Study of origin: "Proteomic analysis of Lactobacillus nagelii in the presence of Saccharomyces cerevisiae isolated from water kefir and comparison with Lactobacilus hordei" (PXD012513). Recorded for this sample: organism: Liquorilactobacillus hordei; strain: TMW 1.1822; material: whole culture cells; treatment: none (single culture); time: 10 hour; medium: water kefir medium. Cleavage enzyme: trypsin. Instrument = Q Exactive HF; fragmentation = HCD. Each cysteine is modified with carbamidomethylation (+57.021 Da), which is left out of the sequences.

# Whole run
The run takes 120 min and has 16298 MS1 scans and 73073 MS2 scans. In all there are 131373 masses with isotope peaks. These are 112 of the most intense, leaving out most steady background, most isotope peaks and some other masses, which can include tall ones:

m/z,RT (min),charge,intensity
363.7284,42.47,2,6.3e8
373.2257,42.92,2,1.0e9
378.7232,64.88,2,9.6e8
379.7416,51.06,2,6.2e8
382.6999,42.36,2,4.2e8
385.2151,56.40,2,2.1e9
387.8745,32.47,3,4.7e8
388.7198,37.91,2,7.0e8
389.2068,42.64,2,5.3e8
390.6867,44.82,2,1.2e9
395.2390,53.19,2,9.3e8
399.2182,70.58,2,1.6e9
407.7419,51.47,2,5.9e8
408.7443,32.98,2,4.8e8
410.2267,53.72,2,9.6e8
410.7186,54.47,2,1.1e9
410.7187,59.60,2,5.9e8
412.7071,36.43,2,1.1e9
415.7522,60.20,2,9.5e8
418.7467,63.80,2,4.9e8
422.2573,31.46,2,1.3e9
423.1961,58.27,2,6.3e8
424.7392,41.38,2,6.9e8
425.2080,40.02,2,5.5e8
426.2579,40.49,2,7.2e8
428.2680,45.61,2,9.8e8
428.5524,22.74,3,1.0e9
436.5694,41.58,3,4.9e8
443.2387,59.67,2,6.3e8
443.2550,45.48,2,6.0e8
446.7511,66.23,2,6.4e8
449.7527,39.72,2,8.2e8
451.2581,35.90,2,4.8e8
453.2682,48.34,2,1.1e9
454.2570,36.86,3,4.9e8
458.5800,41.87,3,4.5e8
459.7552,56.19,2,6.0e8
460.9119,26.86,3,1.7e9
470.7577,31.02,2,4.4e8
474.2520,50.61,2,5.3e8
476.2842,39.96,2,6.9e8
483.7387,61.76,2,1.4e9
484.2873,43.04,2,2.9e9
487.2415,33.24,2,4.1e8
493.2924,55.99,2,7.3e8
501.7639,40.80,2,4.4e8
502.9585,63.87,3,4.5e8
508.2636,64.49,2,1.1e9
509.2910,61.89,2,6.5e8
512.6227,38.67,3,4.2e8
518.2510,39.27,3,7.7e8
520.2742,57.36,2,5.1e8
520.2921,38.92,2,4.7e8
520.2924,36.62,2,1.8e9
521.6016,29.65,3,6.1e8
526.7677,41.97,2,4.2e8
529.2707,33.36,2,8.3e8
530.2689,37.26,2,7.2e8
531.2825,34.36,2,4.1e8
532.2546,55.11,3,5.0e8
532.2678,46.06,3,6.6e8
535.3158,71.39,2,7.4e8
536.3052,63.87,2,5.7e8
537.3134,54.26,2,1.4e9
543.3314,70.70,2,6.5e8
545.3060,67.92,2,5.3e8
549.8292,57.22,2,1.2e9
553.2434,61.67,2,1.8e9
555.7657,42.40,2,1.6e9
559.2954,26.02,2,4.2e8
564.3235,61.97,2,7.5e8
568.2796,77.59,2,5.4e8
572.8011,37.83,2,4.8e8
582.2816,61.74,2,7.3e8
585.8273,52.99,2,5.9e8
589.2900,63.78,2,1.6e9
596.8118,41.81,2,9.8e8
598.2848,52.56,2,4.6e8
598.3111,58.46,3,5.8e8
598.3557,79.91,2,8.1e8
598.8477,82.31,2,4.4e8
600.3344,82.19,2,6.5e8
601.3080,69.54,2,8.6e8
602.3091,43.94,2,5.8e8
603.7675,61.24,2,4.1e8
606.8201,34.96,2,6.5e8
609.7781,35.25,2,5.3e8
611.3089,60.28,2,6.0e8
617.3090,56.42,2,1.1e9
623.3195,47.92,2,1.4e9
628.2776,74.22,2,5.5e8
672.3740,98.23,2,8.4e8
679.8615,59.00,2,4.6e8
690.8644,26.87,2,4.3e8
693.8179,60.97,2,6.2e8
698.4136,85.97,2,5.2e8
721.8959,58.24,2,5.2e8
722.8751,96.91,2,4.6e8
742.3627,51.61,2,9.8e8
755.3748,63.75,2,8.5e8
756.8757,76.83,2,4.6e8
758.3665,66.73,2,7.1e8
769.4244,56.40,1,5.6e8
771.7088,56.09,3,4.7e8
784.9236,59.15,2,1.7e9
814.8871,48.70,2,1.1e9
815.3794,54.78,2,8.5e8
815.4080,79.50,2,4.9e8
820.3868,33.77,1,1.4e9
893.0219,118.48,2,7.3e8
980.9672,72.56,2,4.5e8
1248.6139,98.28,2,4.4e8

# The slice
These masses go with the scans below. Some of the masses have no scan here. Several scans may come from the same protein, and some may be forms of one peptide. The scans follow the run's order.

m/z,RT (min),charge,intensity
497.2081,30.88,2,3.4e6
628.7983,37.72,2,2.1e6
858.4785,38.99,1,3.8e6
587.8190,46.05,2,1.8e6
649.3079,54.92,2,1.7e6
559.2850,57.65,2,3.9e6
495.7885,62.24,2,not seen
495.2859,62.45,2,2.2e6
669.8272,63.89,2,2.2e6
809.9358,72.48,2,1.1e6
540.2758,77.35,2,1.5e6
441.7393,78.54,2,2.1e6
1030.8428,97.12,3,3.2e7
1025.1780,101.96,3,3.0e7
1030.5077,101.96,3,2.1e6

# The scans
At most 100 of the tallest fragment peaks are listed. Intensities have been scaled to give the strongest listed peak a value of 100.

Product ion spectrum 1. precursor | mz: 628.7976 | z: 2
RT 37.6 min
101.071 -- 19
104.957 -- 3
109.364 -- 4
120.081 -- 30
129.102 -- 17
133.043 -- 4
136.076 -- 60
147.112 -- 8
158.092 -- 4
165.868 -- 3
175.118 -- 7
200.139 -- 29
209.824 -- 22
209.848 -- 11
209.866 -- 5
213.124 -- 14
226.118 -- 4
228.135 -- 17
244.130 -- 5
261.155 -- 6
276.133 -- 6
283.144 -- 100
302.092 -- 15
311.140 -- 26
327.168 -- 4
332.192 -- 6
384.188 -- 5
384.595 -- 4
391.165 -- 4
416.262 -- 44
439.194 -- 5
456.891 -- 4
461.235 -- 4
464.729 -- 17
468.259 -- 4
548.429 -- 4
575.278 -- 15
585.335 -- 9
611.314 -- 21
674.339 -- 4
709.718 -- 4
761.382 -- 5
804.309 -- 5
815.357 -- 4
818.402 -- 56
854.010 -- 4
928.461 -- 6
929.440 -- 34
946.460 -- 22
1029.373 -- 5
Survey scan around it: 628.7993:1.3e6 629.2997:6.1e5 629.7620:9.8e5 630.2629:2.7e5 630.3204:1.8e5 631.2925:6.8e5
Proposed sequence: YFQGSVNEANK (confidence 95%)
Assignments:
immonium Q	101.071
immonium F	120.081
y1-H2O	129.102
immonium Y	136.076
y1	147.112
y2-NH3	244.130
y2	261.155
int(FQ)	276.133
a2	283.144
b2	311.140
y3	332.192
b3	439.194
y4	461.235
y9-H2O++	464.729
y5	575.278
y6	674.339
y7	761.382
y8	818.402
y9-H2O	928.461
y9-NH3	929.440
y9	946.460

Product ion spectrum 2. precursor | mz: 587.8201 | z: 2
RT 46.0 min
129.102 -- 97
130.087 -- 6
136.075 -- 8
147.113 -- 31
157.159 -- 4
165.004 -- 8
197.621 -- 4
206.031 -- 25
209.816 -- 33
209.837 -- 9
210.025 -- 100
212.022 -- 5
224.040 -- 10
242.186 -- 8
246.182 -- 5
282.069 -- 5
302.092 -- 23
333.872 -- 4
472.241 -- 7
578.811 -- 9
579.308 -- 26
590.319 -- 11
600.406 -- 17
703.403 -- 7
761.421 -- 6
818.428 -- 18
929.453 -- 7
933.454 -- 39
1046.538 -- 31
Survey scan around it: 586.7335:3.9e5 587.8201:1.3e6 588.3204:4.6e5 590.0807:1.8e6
Proposed sequence: KLDDLTENVK (confidence 99%)
Assignments:
y1-H2O	129.102
y1-NH3	130.087
y1	147.113
b2	242.186
y2	246.182
b4	472.241
precursor-H2O++	578.811
precursor-NH3++	579.308
y5	590.319
y6	703.403
y7	818.428
b8	929.453
y8	933.454
y9	1046.538

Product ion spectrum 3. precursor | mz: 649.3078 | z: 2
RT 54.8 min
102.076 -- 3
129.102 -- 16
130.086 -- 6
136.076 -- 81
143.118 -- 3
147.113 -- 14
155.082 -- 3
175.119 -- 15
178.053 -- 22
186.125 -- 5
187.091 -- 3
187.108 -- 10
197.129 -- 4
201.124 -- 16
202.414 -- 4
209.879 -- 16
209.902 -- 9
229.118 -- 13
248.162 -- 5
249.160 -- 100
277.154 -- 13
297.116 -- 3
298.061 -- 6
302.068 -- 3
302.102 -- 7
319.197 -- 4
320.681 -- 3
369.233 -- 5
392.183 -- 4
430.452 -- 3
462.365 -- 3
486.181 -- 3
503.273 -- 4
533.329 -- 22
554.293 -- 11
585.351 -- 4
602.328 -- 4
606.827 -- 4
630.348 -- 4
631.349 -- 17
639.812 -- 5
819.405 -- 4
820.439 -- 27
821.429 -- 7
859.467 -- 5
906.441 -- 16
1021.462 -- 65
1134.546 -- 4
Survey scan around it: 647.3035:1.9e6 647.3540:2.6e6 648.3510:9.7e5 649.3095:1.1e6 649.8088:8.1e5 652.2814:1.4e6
Proposed sequence: YIDSANMQLDK (confidence 99%)
Assignments:
y1-H2O	129.102
y1-NH3	130.086
immonium Y	136.076
y1	147.113
int(ID-CO)	201.124
int(ID)	229.118
a2	249.160
b2	277.154
b3	392.183
y7	819.405
y8	906.441
y9	1021.462
y10	1134.546

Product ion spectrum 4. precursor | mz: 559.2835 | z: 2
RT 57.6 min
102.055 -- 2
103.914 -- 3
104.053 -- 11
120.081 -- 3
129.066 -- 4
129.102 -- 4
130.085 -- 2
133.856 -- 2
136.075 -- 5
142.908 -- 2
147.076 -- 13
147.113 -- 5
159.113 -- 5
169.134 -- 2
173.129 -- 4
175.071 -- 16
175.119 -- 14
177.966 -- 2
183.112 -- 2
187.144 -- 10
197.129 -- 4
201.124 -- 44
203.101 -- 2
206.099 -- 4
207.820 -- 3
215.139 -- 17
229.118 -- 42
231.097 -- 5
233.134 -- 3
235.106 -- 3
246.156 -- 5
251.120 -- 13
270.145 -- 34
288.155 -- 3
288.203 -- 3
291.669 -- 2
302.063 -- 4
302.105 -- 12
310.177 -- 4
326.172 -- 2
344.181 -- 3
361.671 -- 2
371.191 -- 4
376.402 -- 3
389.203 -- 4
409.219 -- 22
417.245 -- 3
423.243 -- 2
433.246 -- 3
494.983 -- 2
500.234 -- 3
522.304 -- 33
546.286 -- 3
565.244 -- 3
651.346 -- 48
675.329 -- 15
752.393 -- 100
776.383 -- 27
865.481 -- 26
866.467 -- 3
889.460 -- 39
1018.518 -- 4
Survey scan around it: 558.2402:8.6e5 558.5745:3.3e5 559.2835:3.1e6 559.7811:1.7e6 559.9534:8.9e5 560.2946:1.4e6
Proposed sequence: VELTEEELR (confidence 90%)
Assignments:
immonium E	102.055
y1	175.119
a2	201.124
b2	229.118
y2	288.203
int(ELT-H2O)	326.172
int(ELT)	344.181
y3	417.245
y4	546.286
y5	675.329
y6	776.383
y7	889.460
y8	1018.518

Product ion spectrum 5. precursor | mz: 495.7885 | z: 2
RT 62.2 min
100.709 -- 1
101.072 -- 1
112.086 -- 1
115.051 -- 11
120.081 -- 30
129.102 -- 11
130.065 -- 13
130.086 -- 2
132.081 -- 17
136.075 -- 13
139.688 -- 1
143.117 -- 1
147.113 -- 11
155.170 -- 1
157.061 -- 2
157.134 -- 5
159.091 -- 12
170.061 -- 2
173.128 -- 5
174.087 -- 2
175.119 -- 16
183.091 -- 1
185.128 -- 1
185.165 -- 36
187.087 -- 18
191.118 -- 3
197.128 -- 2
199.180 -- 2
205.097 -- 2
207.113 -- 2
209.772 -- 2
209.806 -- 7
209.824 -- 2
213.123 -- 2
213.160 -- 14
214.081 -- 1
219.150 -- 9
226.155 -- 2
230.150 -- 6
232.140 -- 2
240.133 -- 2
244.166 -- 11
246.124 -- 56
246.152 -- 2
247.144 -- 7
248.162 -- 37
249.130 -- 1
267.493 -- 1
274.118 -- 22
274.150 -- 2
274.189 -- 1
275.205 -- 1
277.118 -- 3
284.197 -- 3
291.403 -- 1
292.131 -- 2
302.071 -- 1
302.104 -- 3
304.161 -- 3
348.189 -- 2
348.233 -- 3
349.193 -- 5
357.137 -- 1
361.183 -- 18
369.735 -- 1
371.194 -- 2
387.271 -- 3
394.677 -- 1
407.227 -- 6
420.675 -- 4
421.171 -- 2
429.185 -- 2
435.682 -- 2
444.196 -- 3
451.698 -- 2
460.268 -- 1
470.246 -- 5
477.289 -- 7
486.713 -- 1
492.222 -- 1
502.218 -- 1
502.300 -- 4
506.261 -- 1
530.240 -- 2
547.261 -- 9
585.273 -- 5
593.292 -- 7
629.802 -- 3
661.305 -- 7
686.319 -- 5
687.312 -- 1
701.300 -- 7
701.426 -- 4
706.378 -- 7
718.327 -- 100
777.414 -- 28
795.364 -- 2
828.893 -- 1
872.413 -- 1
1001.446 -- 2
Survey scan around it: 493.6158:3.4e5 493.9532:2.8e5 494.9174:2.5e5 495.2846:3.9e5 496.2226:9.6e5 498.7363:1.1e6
Proposed sequence: VIAIADYPK with an M+1 precursor (confidence 60%); or VLAIADYPK with an M+1 precursor (confidence 35%)
Leucine and isoleucine cannot be told apart here.
Assignments (first sequence):
y1-H2O	129.102
y1-NH3	130.086
immonium Y	136.075
y1	147.113
a2	185.165
b2	213.160
y2-H2O	226.155
y2	244.166
b3	284.197
y3	407.227
y5	593.292
y6	706.378
y7	777.414

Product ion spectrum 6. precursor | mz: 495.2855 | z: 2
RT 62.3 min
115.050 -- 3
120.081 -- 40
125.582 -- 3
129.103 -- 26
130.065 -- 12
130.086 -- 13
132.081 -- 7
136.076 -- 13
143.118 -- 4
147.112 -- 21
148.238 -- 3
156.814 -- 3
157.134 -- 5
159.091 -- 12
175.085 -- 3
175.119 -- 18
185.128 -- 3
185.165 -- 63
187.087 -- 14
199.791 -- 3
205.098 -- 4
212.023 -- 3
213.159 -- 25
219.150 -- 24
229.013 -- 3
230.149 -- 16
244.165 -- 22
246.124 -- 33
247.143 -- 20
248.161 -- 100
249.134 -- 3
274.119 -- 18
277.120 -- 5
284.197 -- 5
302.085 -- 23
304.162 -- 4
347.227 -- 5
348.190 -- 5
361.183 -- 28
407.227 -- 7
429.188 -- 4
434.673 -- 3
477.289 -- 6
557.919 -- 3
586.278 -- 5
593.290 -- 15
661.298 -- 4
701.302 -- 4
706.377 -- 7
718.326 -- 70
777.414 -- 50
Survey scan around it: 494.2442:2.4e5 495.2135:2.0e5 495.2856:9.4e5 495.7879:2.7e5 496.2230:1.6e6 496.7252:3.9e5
Proposed sequence: VIAIADYPK (confidence 70%); or VLAIADYPK (confidence 30%)
Leucine and isoleucine cannot be told apart here.
Assignments (first sequence):
y1-H2O	129.103
y1-NH3	130.086
immonium Y	136.076
y1	147.112
a2	185.165
b2	213.159
y2	244.165
b3	284.197
y3	407.227
y5	593.290
y6	706.377
y7	777.414

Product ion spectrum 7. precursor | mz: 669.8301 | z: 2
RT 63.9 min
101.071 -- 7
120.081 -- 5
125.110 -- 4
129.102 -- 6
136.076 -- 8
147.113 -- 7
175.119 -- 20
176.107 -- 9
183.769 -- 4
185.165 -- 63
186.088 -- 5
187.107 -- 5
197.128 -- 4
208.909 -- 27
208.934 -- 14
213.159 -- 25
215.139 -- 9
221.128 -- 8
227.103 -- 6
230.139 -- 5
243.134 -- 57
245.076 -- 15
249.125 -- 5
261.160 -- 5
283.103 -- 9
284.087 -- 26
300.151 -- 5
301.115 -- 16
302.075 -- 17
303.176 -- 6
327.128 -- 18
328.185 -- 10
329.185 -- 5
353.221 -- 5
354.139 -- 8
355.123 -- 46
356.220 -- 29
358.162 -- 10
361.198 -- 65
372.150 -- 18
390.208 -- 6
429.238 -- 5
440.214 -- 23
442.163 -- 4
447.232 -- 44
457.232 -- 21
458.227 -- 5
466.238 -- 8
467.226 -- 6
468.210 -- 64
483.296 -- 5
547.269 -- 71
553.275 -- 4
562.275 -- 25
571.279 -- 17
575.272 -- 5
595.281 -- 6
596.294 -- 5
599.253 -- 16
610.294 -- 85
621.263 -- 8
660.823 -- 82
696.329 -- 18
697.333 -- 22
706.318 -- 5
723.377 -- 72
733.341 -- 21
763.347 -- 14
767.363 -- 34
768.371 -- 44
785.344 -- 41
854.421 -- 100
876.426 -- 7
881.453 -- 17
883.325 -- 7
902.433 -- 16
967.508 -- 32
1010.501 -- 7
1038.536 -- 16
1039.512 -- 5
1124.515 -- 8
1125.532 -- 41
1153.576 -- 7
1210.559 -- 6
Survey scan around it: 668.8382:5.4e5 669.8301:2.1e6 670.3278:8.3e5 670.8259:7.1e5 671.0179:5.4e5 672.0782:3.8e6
Proposed sequence: QGDALMIYGSQR (confidence 99%)
Assignments:
a1	101.071
immonium Y	136.076
y1	175.119
b2	186.088
b3-H2O	283.103
b3-NH3	284.087
b3	301.115
y2	303.176
b4-H2O	354.139
b4-NH3	355.123
b4	372.150
y3	390.208
y4	447.232
b5-H2O	467.226
b5-NH3	468.210
b6-NH3	599.253
y5	610.294
precursor-H2O++	660.823
y6	723.377
y7	854.421
y8	967.508
y9	1038.536
y10	1153.576

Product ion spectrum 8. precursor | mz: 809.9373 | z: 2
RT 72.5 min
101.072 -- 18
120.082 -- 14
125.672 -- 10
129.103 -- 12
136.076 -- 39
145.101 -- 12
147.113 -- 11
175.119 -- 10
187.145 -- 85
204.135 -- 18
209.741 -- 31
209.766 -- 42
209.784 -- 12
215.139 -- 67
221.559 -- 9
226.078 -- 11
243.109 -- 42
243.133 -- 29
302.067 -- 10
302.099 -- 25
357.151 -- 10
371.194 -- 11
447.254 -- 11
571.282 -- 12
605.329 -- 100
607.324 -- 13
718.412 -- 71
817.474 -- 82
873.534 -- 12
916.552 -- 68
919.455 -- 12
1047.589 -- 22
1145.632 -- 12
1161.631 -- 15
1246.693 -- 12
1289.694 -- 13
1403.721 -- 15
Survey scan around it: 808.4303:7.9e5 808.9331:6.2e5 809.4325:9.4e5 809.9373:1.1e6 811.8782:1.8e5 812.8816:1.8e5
Proposed sequence: TLNQNMVVIGTSGVGK with an M+1 precursor (confidence 99%)
Assignments:
immonium Q	101.072
y1-H2O	129.103
y1	147.113
a2	187.145
y2	204.135
b2	215.139
int(NQ)	243.109
int(NQN)	357.151
y5	447.254
b5	571.282
y7	605.329
y8	718.412
y9	817.474
y10	916.552
y11	1047.589
y12	1161.631
y13	1289.694
y14	1403.721

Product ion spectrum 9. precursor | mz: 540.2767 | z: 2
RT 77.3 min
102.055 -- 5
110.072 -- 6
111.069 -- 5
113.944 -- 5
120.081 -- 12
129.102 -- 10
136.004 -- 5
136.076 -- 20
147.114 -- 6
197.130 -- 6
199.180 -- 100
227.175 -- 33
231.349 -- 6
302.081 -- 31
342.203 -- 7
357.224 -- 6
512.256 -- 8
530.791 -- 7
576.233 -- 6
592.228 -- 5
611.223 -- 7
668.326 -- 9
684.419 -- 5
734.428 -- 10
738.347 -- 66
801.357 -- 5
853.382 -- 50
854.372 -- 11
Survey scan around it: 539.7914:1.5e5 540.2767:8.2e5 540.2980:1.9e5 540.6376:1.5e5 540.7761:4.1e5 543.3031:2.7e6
Proposed sequence: LIDPEAYMK (confidence 98%)
Assignments:
immonium E	102.055
y1-H2O	129.102
immonium Y	136.076
y1	147.114
a2	199.180
b2	227.175
b3	342.203
y4	512.256
y6	738.347
y7	853.382

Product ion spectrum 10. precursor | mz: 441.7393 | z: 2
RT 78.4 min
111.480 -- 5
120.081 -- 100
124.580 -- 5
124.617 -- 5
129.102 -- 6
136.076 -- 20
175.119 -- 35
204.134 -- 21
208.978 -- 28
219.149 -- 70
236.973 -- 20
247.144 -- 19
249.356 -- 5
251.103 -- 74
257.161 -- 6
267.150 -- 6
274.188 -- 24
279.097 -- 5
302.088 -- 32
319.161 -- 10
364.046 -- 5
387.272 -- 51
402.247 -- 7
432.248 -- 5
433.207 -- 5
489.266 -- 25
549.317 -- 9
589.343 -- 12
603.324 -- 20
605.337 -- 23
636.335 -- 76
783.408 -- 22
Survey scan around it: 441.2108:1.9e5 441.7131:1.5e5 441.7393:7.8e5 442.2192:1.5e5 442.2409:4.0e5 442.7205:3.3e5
Proposed sequence: VFFGLDGK (confidence 99%)
Assignments:
immonium F	120.081
y1-H2O	129.102
y2	204.134
a2	219.149
b2	247.144
y3	319.161
y4	432.248
int(FGLD)	433.207
y5	489.266
y6	636.335
y7	783.408

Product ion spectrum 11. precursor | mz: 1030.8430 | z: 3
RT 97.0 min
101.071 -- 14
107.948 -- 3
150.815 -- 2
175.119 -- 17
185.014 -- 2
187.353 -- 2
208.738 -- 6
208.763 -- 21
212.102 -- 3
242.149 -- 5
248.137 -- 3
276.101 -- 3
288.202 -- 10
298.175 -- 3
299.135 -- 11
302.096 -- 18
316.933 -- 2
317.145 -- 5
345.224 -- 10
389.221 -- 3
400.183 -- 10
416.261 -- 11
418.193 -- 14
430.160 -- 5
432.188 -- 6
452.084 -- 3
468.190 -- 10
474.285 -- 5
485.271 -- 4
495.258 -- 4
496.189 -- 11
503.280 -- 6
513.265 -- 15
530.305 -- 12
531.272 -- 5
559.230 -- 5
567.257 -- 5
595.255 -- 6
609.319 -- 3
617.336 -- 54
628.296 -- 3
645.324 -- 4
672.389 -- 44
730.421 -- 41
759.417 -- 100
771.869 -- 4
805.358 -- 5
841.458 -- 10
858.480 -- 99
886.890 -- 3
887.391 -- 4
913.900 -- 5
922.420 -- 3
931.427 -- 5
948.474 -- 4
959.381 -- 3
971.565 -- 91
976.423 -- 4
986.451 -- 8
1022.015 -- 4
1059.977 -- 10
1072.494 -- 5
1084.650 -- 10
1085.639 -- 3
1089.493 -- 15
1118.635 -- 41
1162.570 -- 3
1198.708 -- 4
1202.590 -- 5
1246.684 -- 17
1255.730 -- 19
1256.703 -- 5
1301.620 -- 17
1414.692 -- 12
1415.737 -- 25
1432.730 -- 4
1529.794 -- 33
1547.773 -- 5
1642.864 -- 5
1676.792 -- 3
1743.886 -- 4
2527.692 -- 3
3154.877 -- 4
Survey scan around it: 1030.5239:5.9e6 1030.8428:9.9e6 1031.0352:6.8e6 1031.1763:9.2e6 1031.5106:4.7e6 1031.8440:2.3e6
Proposed sequence: AGM(+15.99)GYVGAAHLQELQDDAQFIQISNAGLR with an M+1 precursor (confidence 99%)
Assignments:
a2	101.071
y1	175.119
b3-CH4SO	212.102
int(LQ)	242.149
b3	276.101
y2	288.202
int(DDA)	302.096
y3	345.224
int(QFI)	389.221
y4	416.261
int(QDDA)	430.160
b5-CH4SO	432.188
a5	468.190
b5	496.189
y5	530.305
a6	567.257
b6	595.255
y6	617.336
y7	730.421
b15++	771.869
y8-NH3	841.458
y8	858.480
b17++	886.890
b17++ M+1	887.391
b18-NH3++	913.900
b18++	922.420
b10	931.427
y9	971.565
b19++	986.451
b20++	1059.977
y10	1118.635
y11	1246.684
b14	1414.692
y13-NH3	1415.737
y13	1432.730
y14-H2O	1529.794
y14	1547.773

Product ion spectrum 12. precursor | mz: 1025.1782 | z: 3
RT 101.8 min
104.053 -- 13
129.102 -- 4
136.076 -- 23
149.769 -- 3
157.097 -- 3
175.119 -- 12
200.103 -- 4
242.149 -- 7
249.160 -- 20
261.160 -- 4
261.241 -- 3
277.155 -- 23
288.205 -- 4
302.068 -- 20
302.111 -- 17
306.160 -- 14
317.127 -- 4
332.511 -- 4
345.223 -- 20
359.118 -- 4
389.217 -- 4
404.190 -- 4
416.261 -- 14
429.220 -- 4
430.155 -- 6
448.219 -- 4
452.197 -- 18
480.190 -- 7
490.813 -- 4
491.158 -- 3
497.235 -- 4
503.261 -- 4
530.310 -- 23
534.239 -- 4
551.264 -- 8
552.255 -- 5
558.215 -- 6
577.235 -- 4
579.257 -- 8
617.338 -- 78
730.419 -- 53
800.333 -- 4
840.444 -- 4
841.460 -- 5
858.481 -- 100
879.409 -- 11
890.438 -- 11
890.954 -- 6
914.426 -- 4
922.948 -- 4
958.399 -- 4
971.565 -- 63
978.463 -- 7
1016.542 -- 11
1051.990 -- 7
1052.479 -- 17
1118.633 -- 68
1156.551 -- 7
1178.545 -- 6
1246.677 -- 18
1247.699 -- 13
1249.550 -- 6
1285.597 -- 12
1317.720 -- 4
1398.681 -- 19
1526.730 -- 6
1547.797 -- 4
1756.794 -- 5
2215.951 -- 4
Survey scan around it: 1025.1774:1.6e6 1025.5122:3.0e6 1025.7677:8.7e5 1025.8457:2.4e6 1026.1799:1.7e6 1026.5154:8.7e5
Proposed sequence: AGMGYVGAAHLQELQDDAQFIQISNAGLR (confidence 99%)
Assignments:
immonium M	104.053
int(VG-CO)	129.102
immonium Y	136.076
int(VG)	157.097
y1	175.119
int(AQ)	200.103
int(LQ)	242.149
int(FI)	261.160
y2	288.205
b4	317.127
y3	345.223
int(QDD)	359.118
int(QFI)	389.217
y4	416.261
int(QDDA)	430.155
a5	452.197
b5	480.190
y5	530.310
a6	551.264
b6	579.257
y6	617.338
y7	730.419
y8-NH3	841.460
y8	858.481
b18++	914.426
y9	971.565
b19++	978.463
b20++	1051.990
y10	1118.633
b12	1156.551
y11	1246.677
b13	1285.597
y12	1317.720
b14	1398.681
b15	1526.730
y14	1547.797
b17	1756.794

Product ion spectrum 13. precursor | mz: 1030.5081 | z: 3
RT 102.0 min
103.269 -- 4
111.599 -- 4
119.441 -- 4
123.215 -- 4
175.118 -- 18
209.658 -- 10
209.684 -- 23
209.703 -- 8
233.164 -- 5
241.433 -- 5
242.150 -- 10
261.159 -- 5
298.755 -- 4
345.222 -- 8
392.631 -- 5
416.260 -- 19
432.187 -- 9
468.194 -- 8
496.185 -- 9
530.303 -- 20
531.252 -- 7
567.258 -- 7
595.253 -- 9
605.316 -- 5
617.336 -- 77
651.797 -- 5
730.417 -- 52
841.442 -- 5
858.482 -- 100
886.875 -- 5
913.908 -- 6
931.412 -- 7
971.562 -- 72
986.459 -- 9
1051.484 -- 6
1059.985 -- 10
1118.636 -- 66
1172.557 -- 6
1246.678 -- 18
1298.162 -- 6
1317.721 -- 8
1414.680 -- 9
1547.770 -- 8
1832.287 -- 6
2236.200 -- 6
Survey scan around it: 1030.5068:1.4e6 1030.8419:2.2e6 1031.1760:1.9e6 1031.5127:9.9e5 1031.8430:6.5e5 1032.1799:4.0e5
Against scan 12, this peptide measures about 15.99 Da heavier. The peaks in common include scan 12's y6, y7, y8, y9, y10, y11, y12 and y14. Shifted by that mass, divided by the ion's charge: scan 12's b5 to 496.185, b6 to 595.253, b12 to 1172.557, b14 to 1414.680, b19++ to 986.459.
Proposed sequence: AGM(+15.99)GYVGAAHLQELQDDAQFIQISNAGLR (confidence 99%)
Assignments:
y1	175.118
int(FI-CO)	233.164
int(LQ)	242.150
int(FI)	261.159
y3	345.222
y4	416.260
b5-CH4SO	432.187
b5	496.185
y5	530.303
b6-CH4SO	531.252
a6	567.258
b6	595.253
y6	617.336
y7	730.417
y8-NH3	841.442
y8	858.482
b18-NH3++	913.908
b10	931.412
y9	971.562
b19++	986.459
b20-NH3++	1051.484
b20++	1059.985
y10	1118.636
b12	1172.557
y11	1246.678
y12	1317.721
b14	1414.680
y14	1547.770

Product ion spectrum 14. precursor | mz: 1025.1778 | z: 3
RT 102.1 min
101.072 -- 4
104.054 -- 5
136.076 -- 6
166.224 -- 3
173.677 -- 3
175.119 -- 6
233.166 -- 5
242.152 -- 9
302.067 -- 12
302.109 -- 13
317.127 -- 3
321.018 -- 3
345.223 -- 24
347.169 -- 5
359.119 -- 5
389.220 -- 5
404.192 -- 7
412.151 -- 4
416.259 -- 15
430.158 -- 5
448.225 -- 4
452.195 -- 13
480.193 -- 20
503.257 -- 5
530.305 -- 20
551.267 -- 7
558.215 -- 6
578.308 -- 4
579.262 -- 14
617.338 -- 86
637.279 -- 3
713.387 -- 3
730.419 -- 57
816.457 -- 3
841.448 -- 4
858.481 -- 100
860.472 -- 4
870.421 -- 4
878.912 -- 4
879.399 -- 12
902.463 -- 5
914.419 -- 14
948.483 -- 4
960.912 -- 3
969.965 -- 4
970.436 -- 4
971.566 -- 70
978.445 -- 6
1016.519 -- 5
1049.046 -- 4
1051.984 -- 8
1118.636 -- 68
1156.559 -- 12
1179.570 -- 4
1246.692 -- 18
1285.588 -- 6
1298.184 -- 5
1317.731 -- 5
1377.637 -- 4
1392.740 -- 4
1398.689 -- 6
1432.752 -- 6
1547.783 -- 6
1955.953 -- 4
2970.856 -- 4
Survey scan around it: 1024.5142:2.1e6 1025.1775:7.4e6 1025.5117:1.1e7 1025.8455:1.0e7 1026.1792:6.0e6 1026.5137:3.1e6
Same precursor as scan 12 and at about the same time. The peaks in common include scan 12's y6, y7, y8, y9, y10, y11, y12 and y14.
Proposed sequence: AGMGYVGAAHLQELQDDAQFIQISNAGLR (confidence 99%)
Assignments:
a2	101.072
immonium M	104.054
immonium Y	136.076
y1	175.119
int(LQ)	242.152
b4	317.127
y3	345.223
int(AQF)	347.169
int(QDD)	359.119
int(QFI)	389.220
y4	416.259
int(QDDA)	430.158
a5	452.195
b5	480.193
y5	530.305
a6	551.267
b6	579.262
y6	617.338
y7-NH3	713.387
y7	730.419
y8-NH3	841.448
y8	858.481
b17++	878.912
b18++	914.419
y9	971.566
b19++	978.445
b20++	1051.984
y10	1118.636
b12	1156.559
y11	1246.692
b13	1285.588
y12	1317.731
b14	1398.689
y13	1432.752
y14	1547.783

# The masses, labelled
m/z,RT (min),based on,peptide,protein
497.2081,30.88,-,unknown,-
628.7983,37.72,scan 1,YFQGSVNEANK,guaB
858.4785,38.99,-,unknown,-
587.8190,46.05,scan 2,KLDDLTENVK,Conjugal transfer protein (A0A3Q8CN13)
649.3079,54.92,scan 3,YIDSANMQLDK,Conjugal transfer protein (A0A3Q8CN13)
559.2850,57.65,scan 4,VELTEEELR,Conjugal transfer protein (A0A3Q8CN13)
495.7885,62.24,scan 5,VIAIADYPK with an M+1 precursor (I or L uncertain),Conjugal transfer protein (A0A3Q8CN13)
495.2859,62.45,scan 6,VIAIADYPK (I or L uncertain),Conjugal transfer protein (A0A3Q8CN13)
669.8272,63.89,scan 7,QGDALMIYGSQR,Conjugal transfer protein (A0A3Q8CN13)
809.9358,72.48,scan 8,TLNQNMVVIGTSGVGK with an M+1 precursor,Conjugal transfer protein (A0A3Q8CN13)
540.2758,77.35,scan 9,LIDPEAYMK,Conjugal transfer protein (A0A3Q8CN13)
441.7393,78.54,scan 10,VFFGLDGK,Conjugal transfer protein (A0A3Q8CN13)
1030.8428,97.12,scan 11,AGM(+15.99)GYVGAAHLQELQDDAQFIQISNAGLR with an M+1 precursor,guaB
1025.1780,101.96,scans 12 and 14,AGMGYVGAAHLQELQDDAQFIQISNAGLR,guaB
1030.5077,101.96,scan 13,AGM(+15.99)GYVGAAHLQELQDDAQFIQISNAGLR,guaB

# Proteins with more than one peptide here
- Scans 1, 11, 12, 13 and 14: 2 peptides of Inosine-5'-monophosphate dehydrogenase (guaB, A0A3Q8CZ81, Liquorilactobacillus hordei). These scans cover residues 409-419 and 448-476 of its 494 residues.
- Scans 2, 3, 4, 5, 6, 7, 8, 9 and 10: 8 peptides of Conjugal transfer protein (BSQ49_12230, A0A3Q8CN13, Liquorilactobacillus hordei). These scans cover residues 65-73, 134-144, 168-177, 263-278, 563-570, 596-607 and 612-629 of its 665 residues.